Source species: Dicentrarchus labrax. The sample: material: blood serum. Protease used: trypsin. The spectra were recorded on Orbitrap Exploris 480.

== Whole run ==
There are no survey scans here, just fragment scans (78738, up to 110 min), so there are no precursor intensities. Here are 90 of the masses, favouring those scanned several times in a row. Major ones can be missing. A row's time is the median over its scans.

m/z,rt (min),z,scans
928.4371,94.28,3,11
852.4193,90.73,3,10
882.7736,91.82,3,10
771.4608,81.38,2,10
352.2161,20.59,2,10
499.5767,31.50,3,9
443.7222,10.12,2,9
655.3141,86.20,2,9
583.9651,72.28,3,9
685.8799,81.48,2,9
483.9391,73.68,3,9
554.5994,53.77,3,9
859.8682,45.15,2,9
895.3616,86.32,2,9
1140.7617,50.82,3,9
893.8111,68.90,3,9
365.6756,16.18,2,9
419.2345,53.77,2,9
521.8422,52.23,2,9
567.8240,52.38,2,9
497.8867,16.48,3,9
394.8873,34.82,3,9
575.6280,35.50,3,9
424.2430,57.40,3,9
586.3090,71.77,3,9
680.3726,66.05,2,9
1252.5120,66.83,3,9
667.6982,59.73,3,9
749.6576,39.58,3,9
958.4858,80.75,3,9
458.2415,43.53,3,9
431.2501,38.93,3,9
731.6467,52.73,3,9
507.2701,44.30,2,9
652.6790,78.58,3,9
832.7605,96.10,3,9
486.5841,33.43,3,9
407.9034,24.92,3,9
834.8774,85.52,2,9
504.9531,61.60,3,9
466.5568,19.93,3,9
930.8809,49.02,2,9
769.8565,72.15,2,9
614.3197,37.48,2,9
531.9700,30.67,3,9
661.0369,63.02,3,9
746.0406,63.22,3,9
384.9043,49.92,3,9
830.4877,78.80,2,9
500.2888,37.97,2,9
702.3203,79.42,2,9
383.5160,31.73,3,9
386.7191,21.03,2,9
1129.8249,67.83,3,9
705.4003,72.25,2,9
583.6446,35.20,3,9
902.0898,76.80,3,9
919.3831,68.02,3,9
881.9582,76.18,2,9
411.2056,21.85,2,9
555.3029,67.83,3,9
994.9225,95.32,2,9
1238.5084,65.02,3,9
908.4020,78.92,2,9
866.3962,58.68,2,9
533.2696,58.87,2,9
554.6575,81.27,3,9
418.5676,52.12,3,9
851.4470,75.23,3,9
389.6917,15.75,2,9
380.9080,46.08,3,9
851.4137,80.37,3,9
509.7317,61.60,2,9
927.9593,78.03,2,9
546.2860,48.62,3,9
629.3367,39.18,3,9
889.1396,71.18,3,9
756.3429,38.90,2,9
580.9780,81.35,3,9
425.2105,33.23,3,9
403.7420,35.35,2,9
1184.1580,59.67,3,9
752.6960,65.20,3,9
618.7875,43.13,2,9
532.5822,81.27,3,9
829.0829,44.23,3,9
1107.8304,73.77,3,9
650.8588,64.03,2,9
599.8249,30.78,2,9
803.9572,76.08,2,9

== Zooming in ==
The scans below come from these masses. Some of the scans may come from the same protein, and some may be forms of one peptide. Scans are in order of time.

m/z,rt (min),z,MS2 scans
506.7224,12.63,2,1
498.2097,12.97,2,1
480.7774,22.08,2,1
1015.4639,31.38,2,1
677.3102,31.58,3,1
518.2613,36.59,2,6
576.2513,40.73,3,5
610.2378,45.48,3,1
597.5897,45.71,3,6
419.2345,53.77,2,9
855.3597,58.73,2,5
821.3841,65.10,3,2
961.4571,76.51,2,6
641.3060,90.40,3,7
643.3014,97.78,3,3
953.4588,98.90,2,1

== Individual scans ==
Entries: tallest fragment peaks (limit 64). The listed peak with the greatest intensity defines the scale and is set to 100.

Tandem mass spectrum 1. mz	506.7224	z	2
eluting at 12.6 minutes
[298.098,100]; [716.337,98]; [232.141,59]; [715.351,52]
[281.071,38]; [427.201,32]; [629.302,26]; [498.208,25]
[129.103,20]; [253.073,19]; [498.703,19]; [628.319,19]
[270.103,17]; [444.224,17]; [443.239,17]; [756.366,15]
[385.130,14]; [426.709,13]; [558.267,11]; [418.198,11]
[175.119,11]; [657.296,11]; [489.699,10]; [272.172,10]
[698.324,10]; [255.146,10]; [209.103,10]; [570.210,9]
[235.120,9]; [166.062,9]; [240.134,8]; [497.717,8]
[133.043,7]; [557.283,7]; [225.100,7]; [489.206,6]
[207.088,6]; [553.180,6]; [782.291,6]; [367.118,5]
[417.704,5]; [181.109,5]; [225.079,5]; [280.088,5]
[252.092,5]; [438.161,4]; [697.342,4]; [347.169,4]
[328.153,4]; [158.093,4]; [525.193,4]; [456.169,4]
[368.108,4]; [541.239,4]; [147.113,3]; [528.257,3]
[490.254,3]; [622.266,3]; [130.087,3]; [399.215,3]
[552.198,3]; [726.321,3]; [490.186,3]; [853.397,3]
Peak assignments: 175.119 y1 +R, 232.141 y2 +G, 443.239 y4 +PN, 557.283 y5 +N, 628.319 y6 +A, 715.351 y7 +S, 426.709 y8^2 +H, 298.098 b2 +C(cam)H, 385.130 b3 +S, 456.169 b4 +A, 570.210 b5 +N, 158.093 y1-17, 697.342 y7-18, 698.324 y7-17, 417.704 y8-18^2, 418.198 y8-17^2, 280.088 b2-18, 367.118 b3-18, 438.161 b4-18, 552.198 b5-18, 553.180 b5-17, 133.043 a1, 270.103 a2, 497.717 precursor-18^2, 498.208 precursor-17^2, 207.088 int HS-18, 225.100 int HS
Likeliest peptide: C(cam)HSANPNGR
Conf.: almost certain, 99%
Protein: Fibrinogen beta chain (fgb, A0A8C4DSN1)

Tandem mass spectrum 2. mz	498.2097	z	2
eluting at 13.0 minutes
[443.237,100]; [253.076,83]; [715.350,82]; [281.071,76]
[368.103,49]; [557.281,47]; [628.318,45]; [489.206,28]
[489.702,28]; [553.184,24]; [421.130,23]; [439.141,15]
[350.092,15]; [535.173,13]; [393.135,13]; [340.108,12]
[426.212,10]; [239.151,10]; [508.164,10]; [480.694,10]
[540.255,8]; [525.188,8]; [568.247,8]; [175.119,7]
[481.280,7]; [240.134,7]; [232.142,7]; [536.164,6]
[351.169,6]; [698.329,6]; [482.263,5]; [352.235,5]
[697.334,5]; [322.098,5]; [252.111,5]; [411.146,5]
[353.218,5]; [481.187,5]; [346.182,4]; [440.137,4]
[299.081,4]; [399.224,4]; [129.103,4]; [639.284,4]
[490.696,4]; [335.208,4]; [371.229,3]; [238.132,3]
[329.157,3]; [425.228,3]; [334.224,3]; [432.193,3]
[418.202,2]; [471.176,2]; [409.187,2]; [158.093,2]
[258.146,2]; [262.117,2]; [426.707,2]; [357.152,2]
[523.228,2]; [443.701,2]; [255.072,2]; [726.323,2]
Compared with scan 1, this peptide measures about 17.03 Da lighter. Recurring here: scan 1's y1, y2, y4, y5, y6, y7 and y8^2. Shifted by that mass: that scan's b2 to 281.071, b3 to 368.103, b4 to 439.141, b5 to 553.184.
Peak assignments: 175.119 y1 +R, 232.142 y2 +G, 346.182 y3 +N, 443.237 y4 +P, 557.281 y5 +N, 628.318 y6 +A, 715.350 y7 +S, 426.707 y8^2 +H, 281.071 b2 +C(pyrocam)H, 368.103 b3 +S, 439.141 b4 +A, 553.184 b5 +N, 158.093 y1-17, 329.157 y3-17, 425.228 y4-18, 426.212 y4-17, 540.255 y5-17, 697.334 y7-18, 698.329 y7-17, 350.092 b3-18, 421.130 b4-18, 535.173 b5-18, 253.076 a2, 340.108 a3, 411.146 a4, 525.188 a5, 489.206 precursor-18^2, 489.702 precursor-17^2
Likeliest peptide: C(pyrocam)HSANPNGR
Conf.: highly likely, 90%
Protein: Fibrinogen beta chain (fgb, A0A8C4DSN1)

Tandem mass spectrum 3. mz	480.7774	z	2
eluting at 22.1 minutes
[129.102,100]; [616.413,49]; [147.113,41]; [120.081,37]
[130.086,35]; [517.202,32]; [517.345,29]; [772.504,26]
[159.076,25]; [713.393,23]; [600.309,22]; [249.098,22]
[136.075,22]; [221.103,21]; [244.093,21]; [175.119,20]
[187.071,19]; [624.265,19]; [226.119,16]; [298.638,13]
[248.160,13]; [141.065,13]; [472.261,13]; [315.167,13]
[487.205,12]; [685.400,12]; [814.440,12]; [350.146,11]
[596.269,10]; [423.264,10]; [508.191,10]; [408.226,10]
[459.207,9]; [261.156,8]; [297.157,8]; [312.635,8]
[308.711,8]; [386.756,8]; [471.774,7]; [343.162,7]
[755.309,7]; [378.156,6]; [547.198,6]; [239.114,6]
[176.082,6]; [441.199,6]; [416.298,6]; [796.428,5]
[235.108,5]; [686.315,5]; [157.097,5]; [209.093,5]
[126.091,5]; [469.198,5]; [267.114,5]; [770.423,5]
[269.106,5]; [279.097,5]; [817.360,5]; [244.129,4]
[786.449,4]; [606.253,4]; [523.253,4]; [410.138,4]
Peak assignments: 147.113 y1 +K, 248.160 y2 +T, 423.264 y7^2, 600.309 b5, 713.393 b6 +L, 814.440 b7 +T, 129.102 y1-18, 130.086 y1-17, 796.428 b7-18, 685.400 a6, 786.449 a7, 471.774 precursor-18^2, 472.261 precursor-17^2
Likeliest peptide: DRISQLTK
Conf.: highly likely, 95%
Protein: Fibrinogen beta chain (fgb, A0A8C4DSN1)

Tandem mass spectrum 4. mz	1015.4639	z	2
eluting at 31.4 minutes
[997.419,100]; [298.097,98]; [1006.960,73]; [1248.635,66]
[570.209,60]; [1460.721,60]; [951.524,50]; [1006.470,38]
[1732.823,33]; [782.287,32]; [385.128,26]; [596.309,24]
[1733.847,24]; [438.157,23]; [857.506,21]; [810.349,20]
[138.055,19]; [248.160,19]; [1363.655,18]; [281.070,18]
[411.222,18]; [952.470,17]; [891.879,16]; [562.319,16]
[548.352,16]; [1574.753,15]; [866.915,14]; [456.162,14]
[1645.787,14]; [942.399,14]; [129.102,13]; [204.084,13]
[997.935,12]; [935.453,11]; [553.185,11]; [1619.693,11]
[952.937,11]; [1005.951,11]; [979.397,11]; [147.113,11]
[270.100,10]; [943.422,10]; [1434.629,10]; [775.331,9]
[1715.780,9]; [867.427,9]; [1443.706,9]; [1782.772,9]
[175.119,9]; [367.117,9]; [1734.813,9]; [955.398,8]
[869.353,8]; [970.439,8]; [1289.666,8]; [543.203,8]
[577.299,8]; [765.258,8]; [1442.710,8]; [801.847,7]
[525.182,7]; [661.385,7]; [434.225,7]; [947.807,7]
Relative to scan 1, the neutral mass is about 1017.48 Da heavier. Shared peaks include scan 1's b2, b3, b4 and b5. Moved by the same mass, divided by the ion's charge: scan 1's y4 to 1460.721 (y13 here), y5 to 1574.753 (y14 here), y6 to 1645.787 (y15 here), y7 to 1732.823 (y16 here), y8^2 to 935.453 (y17^2 here).
Peak assignments: 147.113 y1 +K, 248.160 y2 +T, 411.222 y3 +Y, 596.309 y6 +GGA, 1248.635 y11, 1363.655 y12 +N(deam), 1460.721 y13 +P, 1574.753 y14 +N, 1645.787 y15 +A, 1732.823 y16 +S, 866.915 y16^2, 935.453 y17^2 +H, 298.097 b2 +C(cam)H, 385.128 b3 +S, 456.162 b4 +A, 570.209 b5 +N, 782.287 b7 +PN(deam), 1434.629 b12, 1619.693 b15 +GGA, 810.349 b15^2, 1782.772 b16 +Y, 891.879 b16^2, 942.399 b17^2 +T, 129.102 y1-18, 1442.710 y13-18, 1443.706 y13-17, 1715.780 y16-17, 367.117 b3-18, 438.157 b4-18, 553.185 b5-17, 765.258 b7-17, 801.847 b15-17^2, 270.100 a2, 1006.470 precursor-18^2, 1006.960 precursor-17^2
Likeliest peptide: C(cam)HSANPN(deam)GRYYIGGAYTK
Conf.: almost certain, 99%
Protein: Fibrinogen beta chain (fgb, A0A8C4DSN1)

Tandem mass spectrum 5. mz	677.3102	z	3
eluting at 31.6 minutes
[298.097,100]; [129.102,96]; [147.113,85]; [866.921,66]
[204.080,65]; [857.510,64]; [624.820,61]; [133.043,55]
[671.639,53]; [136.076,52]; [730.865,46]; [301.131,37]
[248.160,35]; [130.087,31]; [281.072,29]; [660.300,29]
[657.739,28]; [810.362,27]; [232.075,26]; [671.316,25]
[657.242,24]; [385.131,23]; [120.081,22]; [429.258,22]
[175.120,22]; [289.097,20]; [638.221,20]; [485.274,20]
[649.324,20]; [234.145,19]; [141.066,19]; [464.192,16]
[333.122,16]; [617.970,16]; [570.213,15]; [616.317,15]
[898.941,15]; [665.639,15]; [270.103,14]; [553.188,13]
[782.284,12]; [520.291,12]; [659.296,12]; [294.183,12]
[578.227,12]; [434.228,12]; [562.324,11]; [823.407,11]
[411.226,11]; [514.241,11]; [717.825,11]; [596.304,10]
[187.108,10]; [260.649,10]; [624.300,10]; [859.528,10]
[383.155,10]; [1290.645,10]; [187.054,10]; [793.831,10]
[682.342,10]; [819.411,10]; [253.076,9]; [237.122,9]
Same neutral mass as scan 4, in a different charge state and at about the same time. Recurring here: that scan's b5, b7, b15^2, y1, y2, y3, y6 and y16^2.
Peak assignments: 147.113 y1 +K, 248.160 y2 +T, 411.226 y3 +Y, 596.304 y6 +GGA, 624.820 y11^2, 682.342 y12^2 +N(deam), 730.865 y13^2 +P, 823.407 y15^2 +AN, 866.921 y16^2 +S, 298.097 b2 +C(cam)H, 385.131 b3 +S, 570.213 b5 +AN, 782.284 b7 +PN(deam), 717.825 b12^2, 810.362 b15^2 +GGA, 129.102 y1-18, 130.087 y1-17, 616.317 y11-17^2, 553.188 b5-17, 133.043 a1, 270.103 a2, 671.316 precursor-18^3, 671.639 precursor-17^3, 136.076 immonium Y
Likeliest peptide: C(cam)HSANPN(deam)GRYYIGGAYTK
Conf.: almost certain, 98%
Protein: Fibrinogen beta chain (fgb, A0A8C4DSN1)

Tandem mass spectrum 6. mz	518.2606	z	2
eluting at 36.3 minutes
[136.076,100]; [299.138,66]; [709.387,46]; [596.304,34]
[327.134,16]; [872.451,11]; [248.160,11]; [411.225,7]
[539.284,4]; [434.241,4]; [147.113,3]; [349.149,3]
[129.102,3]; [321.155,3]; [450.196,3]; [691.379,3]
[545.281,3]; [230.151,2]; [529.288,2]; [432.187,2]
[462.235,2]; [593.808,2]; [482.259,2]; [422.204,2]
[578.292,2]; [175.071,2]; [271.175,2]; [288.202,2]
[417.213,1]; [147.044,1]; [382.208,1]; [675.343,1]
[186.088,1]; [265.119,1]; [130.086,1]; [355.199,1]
Relative to scan 5, the neutral mass is about 994.40 Da lighter. Shared peaks include scan 5's y1, y2, y3 and y6.
Peak assignments: 147.113 y1 +K, 248.160 y2 +T, 411.225 y3 +Y, 482.259 y4 +A, 539.284 y5 +G, 596.304 y6 +G, 709.387 y7 +I, 355.199 y7^2, 872.451 y8 +Y, 327.134 b2 +YY, 129.102 y1-18, 130.086 y1-17, 230.151 y2-18, 578.292 y6-18, 691.379 y7-18, 422.204 b3-18, 299.138 a2, 186.088 int GGA, 265.119 int YT, 349.149 int GGAY, 136.076 immonium Y
Likeliest peptide: YYIGGAYTK
Conf.: almost certain, 99%
Protein: Fibrinogen beta chain (fgb, A0A8C4DSN1)

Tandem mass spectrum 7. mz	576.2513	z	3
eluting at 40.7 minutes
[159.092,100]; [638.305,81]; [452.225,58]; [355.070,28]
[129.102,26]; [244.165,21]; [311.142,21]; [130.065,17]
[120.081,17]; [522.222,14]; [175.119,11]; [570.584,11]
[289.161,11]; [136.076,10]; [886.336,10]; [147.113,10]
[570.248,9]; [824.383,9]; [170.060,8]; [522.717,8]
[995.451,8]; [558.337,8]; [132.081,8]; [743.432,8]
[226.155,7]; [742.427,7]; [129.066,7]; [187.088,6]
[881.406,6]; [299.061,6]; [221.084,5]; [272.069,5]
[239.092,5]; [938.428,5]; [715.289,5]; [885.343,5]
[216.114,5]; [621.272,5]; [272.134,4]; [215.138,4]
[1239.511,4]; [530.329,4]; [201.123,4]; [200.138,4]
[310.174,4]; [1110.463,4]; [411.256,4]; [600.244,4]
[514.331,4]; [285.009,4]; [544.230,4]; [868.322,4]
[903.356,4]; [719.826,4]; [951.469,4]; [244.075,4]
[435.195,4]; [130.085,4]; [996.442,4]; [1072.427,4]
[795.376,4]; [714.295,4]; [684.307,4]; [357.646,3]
Peak assignments: 175.119 y1 +R, 289.161 y2 +N, 452.225 y3 +Y, 638.305 y4 +W, 824.383 y5 +W, 881.406 y6 +G, 938.428 y7 +G, 995.451 y8 +G, 1110.463 y9 +D, 1239.511 y10 +E, 684.307 y11^2 +K, 719.826 y12^2 +A, 903.356 b9, 272.134 y2-17, 435.195 y3-17, 621.272 y4-17, 311.142 y4-17^2, 272.069 b2-17, 600.244 b5-17, 714.295 b6-18, 357.646 b6-18^2, 885.343 b9-18, 886.336 b9-17, 1072.427 b10-17, 570.248 precursor-18^3, 570.584 precursor-17^3, 200.138 int AK, 136.076 immonium Y, 159.092 immonium W
Likeliest peptide: QC(cam)AKEDGGGWWYNR
Conf.: almost certain, 99%
Protein: Fibrinogen beta chain (fgb, A0A8C4DSN1)

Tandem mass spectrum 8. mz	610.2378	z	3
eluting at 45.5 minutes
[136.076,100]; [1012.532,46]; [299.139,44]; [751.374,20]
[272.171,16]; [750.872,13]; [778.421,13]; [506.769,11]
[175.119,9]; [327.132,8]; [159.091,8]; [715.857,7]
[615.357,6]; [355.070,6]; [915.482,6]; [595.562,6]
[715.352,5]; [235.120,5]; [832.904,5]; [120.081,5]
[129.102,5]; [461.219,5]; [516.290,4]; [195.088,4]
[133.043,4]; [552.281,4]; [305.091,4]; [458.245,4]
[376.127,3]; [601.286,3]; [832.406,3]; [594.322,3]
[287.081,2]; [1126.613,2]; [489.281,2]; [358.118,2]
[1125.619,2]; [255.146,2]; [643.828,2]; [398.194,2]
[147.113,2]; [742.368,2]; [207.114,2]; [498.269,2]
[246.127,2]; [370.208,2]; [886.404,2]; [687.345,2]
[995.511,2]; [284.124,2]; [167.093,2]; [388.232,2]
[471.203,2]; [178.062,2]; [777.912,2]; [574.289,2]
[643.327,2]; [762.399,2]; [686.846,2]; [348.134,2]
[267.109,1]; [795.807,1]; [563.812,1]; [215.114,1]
Peak assignments: nothing assigned
Likeliest peptide: none found

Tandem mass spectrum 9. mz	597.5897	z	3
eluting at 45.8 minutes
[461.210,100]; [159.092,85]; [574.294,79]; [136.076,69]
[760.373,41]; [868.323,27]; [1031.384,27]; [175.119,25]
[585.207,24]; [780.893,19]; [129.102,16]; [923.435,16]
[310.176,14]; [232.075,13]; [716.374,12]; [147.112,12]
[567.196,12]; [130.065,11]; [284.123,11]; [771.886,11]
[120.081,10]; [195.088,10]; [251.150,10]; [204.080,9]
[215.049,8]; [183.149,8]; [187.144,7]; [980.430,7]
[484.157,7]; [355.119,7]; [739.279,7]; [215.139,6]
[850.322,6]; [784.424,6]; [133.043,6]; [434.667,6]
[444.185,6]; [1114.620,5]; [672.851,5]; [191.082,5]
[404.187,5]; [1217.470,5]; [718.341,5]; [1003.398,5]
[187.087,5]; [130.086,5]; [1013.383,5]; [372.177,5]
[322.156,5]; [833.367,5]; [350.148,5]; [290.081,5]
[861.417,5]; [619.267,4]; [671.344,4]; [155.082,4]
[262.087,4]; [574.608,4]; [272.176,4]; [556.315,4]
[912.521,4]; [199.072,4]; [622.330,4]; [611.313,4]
Peak assignments: 175.119 y1 +R, 404.187 y3 +ND, 461.210 y4 +G, 574.294 y5 +L, 760.373 y6 +W, 923.435 y7 +Y, 195.088 b2 +GH, 355.119 b3 +C(cam), 484.157 b4 +E, 585.207 b5 +T, 739.279 b7 +PG, 868.323 b8 +E, 434.667 b8^2, 1031.384 b9 +Y, 1217.470 b10 +W, 444.185 y4-17, 372.177 y6-17^2, 567.196 b5-18, 850.322 b8-18, 1013.383 b9-18, 1003.398 a9, 155.082 int PG, 262.087 int C(cam)E-28, 284.123 int PGE, 290.081 int C(cam)E, 322.156 int YW-28, 350.148 int YW, 133.043 immonium C(cam), 136.076 immonium Y, 159.092 immonium W
Likeliest peptide: GHC(cam)ETPGEYWLGNDR
Conf.: almost certain, 99%
Protein: Fibrinogen beta chain (fgb, A0A8C4DSN1)

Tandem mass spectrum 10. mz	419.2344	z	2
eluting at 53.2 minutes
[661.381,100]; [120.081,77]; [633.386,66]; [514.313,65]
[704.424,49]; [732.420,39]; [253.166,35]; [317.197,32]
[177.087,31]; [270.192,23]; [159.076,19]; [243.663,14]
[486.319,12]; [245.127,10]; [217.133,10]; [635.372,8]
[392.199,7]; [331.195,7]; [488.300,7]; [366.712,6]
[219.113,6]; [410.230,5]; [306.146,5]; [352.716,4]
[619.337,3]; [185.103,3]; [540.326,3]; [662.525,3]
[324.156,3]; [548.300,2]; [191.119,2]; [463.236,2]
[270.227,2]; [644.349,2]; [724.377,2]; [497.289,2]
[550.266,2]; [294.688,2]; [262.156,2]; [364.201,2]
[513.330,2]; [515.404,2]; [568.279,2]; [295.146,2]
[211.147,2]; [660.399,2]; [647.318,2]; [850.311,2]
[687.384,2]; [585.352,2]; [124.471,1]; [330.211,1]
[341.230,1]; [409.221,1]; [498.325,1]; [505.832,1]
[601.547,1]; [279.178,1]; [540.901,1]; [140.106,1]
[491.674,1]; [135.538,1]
Peak assignments: 177.087 y2 +AS, 324.156 y3 +F, 568.279 y5 +PF, 724.377 y6 +R, 270.192 b2 +IR, 514.313 b4 +PF, 661.381 b5 +F, 331.195 b5^2, 732.420 b6 +A, 366.712 b6^2, 159.076 y2-18, 306.146 y3-18, 550.266 y5-18, 253.166 b2-17, 497.289 b4-17, 644.349 b5-17, 486.319 a4, 633.386 a5, 704.424 a6, 410.230 precursor-18^2, 191.119 int FA-28, 217.133 int PF-28, 219.113 int FA, 245.127 int PF, 295.146 int FF, 392.199 int PFF, 463.236 int PFFA, 548.300 int RPFF, 120.081 immonium F
Likeliest peptide: IRPFFAS
Conf.: highly likely, 95%
Protein: Fibrinogen beta chain (fgb, A0A8C4DSN1)

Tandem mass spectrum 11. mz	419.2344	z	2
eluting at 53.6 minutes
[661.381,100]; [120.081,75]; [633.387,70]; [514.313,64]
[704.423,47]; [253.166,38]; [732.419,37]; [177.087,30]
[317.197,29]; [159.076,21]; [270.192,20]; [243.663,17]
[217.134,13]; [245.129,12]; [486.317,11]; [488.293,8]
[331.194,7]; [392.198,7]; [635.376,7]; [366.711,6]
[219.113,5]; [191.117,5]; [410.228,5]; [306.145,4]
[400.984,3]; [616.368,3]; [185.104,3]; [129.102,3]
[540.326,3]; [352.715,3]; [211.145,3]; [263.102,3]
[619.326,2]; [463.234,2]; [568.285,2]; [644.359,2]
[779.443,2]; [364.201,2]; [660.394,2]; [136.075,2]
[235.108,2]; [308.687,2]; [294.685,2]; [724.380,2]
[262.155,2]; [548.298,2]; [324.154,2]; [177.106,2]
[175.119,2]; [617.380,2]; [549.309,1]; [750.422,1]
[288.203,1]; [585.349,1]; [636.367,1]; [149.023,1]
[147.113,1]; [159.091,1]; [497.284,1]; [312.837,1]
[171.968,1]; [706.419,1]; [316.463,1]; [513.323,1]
Same precursor as scan 10 and at about the same time. Shared peaks include that scan's b4, b5, b5^2, b6, b6^2, y2, y3 and y6.
Peak assignments: 177.087 y2 +AS, 324.154 y3 +F, 724.380 y6 +RPF, 270.192 b2 +IR, 514.313 b4 +PF, 661.381 b5 +F, 331.194 b5^2, 732.419 b6 +A, 366.711 b6^2, 159.076 y2-18, 306.145 y3-18, 253.166 b2-17, 497.284 b4-17, 644.359 b5-17, 486.317 a4, 633.387 a5, 704.423 a6, 410.228 precursor-18^2, 191.117 int FA-28, 217.134 int PF-28, 219.113 int FA, 245.129 int PF, 392.198 int PFF, 463.234 int PFFA, 548.298 int RPFF, 120.081 immonium F
Likeliest peptide: IRPFFAS
Conf.: highly likely, 95%
Protein: Fibrinogen beta chain (fgb, A0A8C4DSN1)

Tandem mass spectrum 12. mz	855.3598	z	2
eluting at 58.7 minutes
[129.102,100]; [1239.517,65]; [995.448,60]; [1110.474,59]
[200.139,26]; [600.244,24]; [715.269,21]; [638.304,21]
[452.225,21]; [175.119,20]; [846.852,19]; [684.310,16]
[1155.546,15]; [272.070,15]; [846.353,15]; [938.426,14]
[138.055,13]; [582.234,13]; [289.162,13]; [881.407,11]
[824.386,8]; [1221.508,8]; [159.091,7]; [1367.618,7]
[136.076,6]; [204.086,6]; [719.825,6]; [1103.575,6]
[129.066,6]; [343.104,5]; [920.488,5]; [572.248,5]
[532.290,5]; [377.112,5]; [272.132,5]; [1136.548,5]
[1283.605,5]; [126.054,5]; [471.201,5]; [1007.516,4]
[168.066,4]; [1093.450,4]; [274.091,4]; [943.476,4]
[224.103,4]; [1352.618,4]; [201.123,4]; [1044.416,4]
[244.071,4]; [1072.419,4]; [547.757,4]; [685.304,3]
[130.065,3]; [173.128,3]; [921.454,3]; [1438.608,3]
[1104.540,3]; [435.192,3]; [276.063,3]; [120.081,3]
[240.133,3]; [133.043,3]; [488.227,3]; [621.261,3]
Against scan 7, the neutral mass is about 17.03 Da lighter. The peaks in common include scan 7's y5, y6, y7, y8, y9, y10, y11^2 and y12^2.
Peak assignments: 175.119 y1 +R, 289.162 y2 +N, 452.225 y3 +Y, 638.304 y4 +W, 824.386 y5 +W, 881.407 y6 +G, 938.426 y7 +G, 995.448 y8 +G, 1110.474 y9 +D, 1239.517 y10 +E, 1367.618 y11 +K, 684.310 y11^2, 719.825 y12^2 +A, 272.070 b2 +(pyro)-QC(cam), 343.104 b3 +A, 471.201 b4 +K, 600.244 b5 +E, 715.269 b6 +D, 1072.419 b10, 1093.450 y9-17, 1221.508 y10-18, 582.234 b5-18, 572.248 a5, 1044.416 a10, 846.353 precursor-18^2, 846.852 precursor-17^2, 200.139 int AK, 133.043 immonium C(cam), 136.076 immonium Y, 159.091 immonium W
Likeliest peptide: (pyro)-QC(cam)AKEDGGGWWYNR
Conf.: almost certain, 99%
Protein: Fibrinogen beta chain (fgb, A0A8C4DSN1)

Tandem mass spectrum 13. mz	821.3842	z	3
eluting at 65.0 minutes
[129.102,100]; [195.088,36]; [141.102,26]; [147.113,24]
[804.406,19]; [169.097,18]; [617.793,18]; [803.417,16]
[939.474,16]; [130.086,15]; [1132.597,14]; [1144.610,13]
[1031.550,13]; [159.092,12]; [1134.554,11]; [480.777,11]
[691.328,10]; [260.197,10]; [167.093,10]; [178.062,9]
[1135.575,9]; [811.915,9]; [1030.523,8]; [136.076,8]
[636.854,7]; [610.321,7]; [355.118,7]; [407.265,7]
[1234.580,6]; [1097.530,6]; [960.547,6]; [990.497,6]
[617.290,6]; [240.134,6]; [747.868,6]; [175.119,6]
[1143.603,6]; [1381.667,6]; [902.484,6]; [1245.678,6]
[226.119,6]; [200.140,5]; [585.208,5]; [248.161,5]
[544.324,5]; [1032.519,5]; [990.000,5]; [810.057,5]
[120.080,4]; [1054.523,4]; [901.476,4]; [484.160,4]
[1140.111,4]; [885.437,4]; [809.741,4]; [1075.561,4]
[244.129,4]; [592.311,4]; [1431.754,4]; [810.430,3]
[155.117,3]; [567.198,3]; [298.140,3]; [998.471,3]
Against scan 9, this peptide measures about 671.38 Da heavier. Recurring here: scan 9's b2, b3, b4 and b5. Moved by the same mass: that scan's y4 to 1132.597 (y10 here), y5 to 1245.678 (y11 here), y6 to 1431.754 (y12 here).
Peak assignments: 147.113 y1 +K, 248.161 y2 +T, 960.547 y8, 480.777 y8^2, 1132.597 y10 +GN(deam), 1245.678 y11 +L, 1431.754 y12 +W, 939.474 y16^2, 990.000 y17^2 +T, 1054.523 y18^2 +E, 195.088 b2 +GH, 355.118 b3 +C(cam), 178.062 b3^2, 484.160 b4 +E, 585.208 b5 +T, 129.102 y1-18, 130.086 y1-17, 567.198 b5-18, 167.093 a2, 136.076 immonium Y, 159.092 immonium W, 990.497 y17^2 isotope
Likeliest peptide: GHC(cam)ETPGEYWLGN(deam)DRISQLTK
Conf.: almost certain, 98%
Protein: Fibrinogen beta chain (fgb, A0A8C4DSN1)

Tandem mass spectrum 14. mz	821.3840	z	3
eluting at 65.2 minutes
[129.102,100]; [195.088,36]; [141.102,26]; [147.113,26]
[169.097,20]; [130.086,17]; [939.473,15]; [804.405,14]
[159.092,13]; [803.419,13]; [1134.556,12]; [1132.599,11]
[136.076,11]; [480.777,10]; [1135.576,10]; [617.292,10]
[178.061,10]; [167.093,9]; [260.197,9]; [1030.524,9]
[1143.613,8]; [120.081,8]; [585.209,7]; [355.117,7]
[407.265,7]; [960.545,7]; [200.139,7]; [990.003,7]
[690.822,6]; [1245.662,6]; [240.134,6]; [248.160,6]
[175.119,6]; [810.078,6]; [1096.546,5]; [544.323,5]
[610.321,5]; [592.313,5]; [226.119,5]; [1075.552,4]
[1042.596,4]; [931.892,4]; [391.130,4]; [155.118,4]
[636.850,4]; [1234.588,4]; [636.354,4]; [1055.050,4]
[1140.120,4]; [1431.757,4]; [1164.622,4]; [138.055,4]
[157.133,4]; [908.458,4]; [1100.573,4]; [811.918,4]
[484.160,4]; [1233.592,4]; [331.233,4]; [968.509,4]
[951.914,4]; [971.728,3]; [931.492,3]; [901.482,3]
Same precursor as scan 13 and at about the same time. The peaks in common include scan 13's y1, y2, y8, y8^2, y10, y12, y16^2 and y17^2.
Peak assignments: 147.113 y1 +K, 248.160 y2 +T, 960.545 y8, 480.777 y8^2, 1132.599 y10 +GN(deam), 1431.757 y12 +WL, 939.473 y16^2, 990.003 y17^2 +T, 195.088 b2 +GH, 355.117 b3 +C(cam), 178.061 b3^2, 484.160 b4 +E, 585.209 b5 +T, 129.102 y1-18, 130.086 y1-17, 167.093 a2, 391.130 int C(cam)ET, 136.076 immonium Y, 159.092 immonium W
Likeliest peptide: GHC(cam)ETPGEYWLGN(deam)DRISQLTK
Conf.: almost certain, 98%
Protein: Fibrinogen beta chain (fgb, A0A8C4DSN1)

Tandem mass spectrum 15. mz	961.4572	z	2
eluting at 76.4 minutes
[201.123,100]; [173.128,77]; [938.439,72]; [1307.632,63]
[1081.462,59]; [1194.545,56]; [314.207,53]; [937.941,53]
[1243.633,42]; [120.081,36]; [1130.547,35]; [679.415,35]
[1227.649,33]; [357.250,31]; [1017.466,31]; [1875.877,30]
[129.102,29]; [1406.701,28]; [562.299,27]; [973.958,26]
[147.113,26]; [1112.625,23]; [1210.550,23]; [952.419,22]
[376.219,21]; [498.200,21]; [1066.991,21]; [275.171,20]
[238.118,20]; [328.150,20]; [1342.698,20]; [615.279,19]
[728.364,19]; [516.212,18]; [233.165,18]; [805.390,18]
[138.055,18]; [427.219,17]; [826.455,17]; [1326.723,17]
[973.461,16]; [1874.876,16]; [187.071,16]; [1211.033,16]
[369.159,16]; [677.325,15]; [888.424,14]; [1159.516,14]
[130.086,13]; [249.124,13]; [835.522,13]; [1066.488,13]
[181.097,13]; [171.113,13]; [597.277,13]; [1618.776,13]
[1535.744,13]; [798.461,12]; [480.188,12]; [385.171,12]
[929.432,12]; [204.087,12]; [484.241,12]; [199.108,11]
Peak assignments: 147.113 y1 +K, 275.171 y3 +GA, 376.219 y4 +T, 562.299 y5 +W, 677.325 y6 +D, 805.390 y7 +Q, 952.419 y8 +M(ox), 1081.462 y9 +E, 1194.545 y10 +I, 1307.632 y11 +L, 1406.701 y12 +V, 1535.744 y13 +E, 516.212 b5, 615.279 b6 +V, 728.364 b7 +L, 129.102 y1-18, 130.086 y1-17, 201.123 y2-17, 888.424 y8-64, 1017.466 y9-64, 1130.547 y10-64, 1243.633 y11-64, 1342.698 y12-64, 1618.776 y14-18, 369.159 b4-18, 498.200 b5-18, 328.150 int PTE, 385.171 int GPTE, 427.219 int PTEV
Likeliest peptide: MGPTEVLIEM(ox)QDWTGAK
Conf.: almost certain, 99%
Protein: Fibrinogen beta chain (fgb, A0A8C4DSN1)
Likely interfering peptide: SLLFTGEGEAPC(cam)C(cam)MVDNYRPPQPLK [z=3] - 314.207 b3, 357.250 y3, 679.415 y6, 1112.625 y9, 1227.649 y10, 1326.723 y11, 1874.876 y15

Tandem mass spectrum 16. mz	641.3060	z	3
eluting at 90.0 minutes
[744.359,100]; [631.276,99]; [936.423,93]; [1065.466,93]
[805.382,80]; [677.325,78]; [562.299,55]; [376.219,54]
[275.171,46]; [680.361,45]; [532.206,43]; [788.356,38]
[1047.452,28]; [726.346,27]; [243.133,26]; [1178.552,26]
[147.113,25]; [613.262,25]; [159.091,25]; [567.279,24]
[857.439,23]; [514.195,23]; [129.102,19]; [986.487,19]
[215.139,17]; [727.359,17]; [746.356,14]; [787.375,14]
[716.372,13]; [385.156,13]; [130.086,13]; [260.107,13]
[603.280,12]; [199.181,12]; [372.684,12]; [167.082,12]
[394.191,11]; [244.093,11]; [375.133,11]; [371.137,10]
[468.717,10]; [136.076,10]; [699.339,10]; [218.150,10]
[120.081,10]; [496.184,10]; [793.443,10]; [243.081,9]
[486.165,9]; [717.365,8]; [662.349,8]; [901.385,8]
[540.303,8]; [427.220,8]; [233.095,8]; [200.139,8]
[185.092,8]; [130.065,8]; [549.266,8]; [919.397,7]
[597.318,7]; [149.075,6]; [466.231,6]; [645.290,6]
The same neutral mass as scan 15, in a different charge state, but 14 min later. A modification may sit on another residue here, which would move the fragments between the two sites. Shared peaks include that scan's y1, y3, y4, y5, y6 and y7.
Peak assignments: 147.113 y1 +K, 218.150 y2 +A, 275.171 y3 +G, 376.219 y4 +T, 562.299 y5 +W, 677.325 y6 +D, 805.382 y7 +Q, 936.423 y8 +M, 468.717 y8^2, 1065.466 y9 +E, 1178.552 y10 +I, 532.206 b5, 631.276 b6 +V, 744.359 b7 +L, 857.439 b8 +I, 986.487 b9 +E, 129.102 y1-18, 130.086 y1-17, 200.139 y2-18, 787.375 y7-18, 788.356 y7-17, 394.191 y7-18^2, 919.397 y8-17, 1047.452 y9-18, 385.156 b4-18, 514.195 b5-18, 567.279 b6-64, 613.262 b6-18, 680.361 b7-64, 726.346 b7-18, 793.443 b8-64, 603.280 a6, 215.139 int IE-28, 243.133 int IE, 244.093 int QD, 260.107 int MQ, 375.133 int MQD, 427.220 int PTEV, 540.303 int PTEVL, 159.091 immonium W
Likeliest peptide: M(ox)GPTEVLIEMQDWTGAK
Conf.: almost certain, 99%
Protein: Fibrinogen beta chain (fgb, A0A8C4DSN1)

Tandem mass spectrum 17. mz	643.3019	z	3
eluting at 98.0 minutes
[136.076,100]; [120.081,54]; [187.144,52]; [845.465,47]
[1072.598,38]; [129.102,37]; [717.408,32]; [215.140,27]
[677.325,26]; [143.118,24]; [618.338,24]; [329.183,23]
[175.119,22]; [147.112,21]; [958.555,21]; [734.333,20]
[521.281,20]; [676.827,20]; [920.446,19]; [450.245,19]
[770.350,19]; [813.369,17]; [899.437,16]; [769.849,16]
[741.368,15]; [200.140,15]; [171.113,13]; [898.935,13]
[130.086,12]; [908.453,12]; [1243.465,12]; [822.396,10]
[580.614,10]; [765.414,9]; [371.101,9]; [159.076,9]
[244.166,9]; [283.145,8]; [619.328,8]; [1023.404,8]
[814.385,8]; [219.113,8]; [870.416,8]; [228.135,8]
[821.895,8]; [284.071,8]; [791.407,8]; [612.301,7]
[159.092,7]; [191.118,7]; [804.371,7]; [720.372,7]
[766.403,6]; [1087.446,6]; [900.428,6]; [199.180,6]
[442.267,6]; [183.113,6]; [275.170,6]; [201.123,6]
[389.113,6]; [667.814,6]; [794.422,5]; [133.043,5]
Peak assignments: 147.112 y1 +K, 275.170 y3 +GA, 677.325 y6 +DWT, 1087.446 y9 +E(na)MQ, 821.895 y14^2, 870.416 y15^2 +P, 580.614 y15^3, 898.935 y16^2 +G, 129.102 y1-18, 130.086 y1-17, 200.140 y2-18, 201.123 y2-17, 813.369 y14-17^2, 159.092 immonium W, 822.396 y14^2 isotope, 899.437 y16^2 isotope
Likeliest peptide: MGPTEVLIEMQDWTGAK and a sodium ion in place of a proton (+21.982 Da), position not fixed by the fragments
Conf.: about even, 40%
Other possibilities: other - about even, 60%
Protein: Fibrinogen beta chain (fgb, A0A8C4DSN1), if the peptide is right

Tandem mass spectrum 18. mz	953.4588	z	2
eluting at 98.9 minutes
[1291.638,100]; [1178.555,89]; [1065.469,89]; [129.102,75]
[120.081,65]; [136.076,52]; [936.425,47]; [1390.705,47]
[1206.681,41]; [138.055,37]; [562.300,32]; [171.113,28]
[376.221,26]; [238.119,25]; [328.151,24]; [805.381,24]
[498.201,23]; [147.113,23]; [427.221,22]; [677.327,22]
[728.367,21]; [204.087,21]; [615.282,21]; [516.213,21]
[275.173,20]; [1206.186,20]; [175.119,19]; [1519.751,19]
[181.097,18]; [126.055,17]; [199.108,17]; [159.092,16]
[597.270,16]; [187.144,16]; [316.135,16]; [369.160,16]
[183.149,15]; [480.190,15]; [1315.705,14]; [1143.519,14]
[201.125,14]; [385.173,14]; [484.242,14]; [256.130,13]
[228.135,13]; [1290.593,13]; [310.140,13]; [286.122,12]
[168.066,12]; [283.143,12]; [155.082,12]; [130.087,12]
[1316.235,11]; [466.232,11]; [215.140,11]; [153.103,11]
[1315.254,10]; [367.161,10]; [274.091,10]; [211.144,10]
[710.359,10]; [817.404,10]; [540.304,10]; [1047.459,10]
Compared with scan 16, this peptide measures about 15.99 Da lighter. Recurring here: that scan's y3, y4, y5, y6, y7, y8, y9 and y10. Moved by the same mass: scan 16's b5 to 516.213, b6 to 615.282, b7 to 728.367.
Peak assignments: 147.113 y1 +K, 275.173 y3 +GA, 376.221 y4 +T, 562.300 y5 +W, 677.327 y6 +D, 805.381 y7 +Q, 936.425 y8 +M, 1065.469 y9 +E, 1178.555 y10 +I, 1291.638 y11 +L, 1390.705 y12 +V, 1519.751 y13 +E, 286.122 b3 +MGP, 516.213 b5 +TE, 615.282 b6 +V, 728.367 b7 +L, 129.102 y1-18, 130.087 y1-17, 201.125 y2-17, 1047.459 y9-18, 369.160 b4-18, 498.201 b5-18, 597.270 b6-18, 710.359 b7-18, 155.082 int GP, 171.113 int PT-28, 181.097 int PT-18, 199.108 int PT, 238.119 int GPT-18, 256.130 int GPT, 310.140 int PTE-18, 328.151 int PTE, 385.173 int GPTE, 427.221 int PTEV, 540.304 int PTEVL, 159.092 immonium W
Likeliest peptide: MGPTEVLIEMQDWTGAK
Conf.: almost certain, 99%
Protein: Fibrinogen beta chain (fgb, A0A8C4DSN1)

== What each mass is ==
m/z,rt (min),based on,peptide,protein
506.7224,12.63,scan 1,C(cam)HSANPNGR,fgb
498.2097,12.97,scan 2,C(pyrocam)HSANPNGR,fgb
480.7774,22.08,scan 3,DRISQLTK,fgb
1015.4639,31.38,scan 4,C(cam)HSANPN(deam)GRYYIGGAYTK,fgb
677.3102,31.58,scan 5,C(cam)HSANPN(deam)GRYYIGGAYTK,fgb
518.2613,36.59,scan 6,YYIGGAYTK,fgb
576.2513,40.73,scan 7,QC(cam)AKEDGGGWWYNR,fgb
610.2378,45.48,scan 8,unknown,-
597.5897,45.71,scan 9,GHC(cam)ETPGEYWLGNDR,fgb
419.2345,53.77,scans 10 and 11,IRPFFAS,fgb
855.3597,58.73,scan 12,(pyro)-QC(cam)AKEDGGGWWYNR,fgb
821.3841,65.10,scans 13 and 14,GHC(cam)ETPGEYWLGN(deam)DRISQLTK,fgb
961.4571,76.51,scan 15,MGPTEVLIEM(ox)QDWTGAK,fgb
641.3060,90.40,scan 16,M(ox)GPTEVLIEMQDWTGAK,fgb
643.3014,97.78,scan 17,MGPTEVLIEMQDWTGAK with a sodium ion in place of a proton (+21.982 Da); the site is not settled (only a guess),"fgb, if the peptide is right"
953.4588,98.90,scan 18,MGPTEVLIEMQDWTGAK,fgb

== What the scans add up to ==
- Scans 1, 2, 3, 4, 5, 6, 7, 9, 10, 11, 12, 13, 14, 15, 16 and 18: 9 peptides of Fibrinogen beta chain (fgb, A0A8C4DSN1). These scans cover residues 316-353, 425-456 and 486-492 of its 493 residues. Scan 17 may belong here too.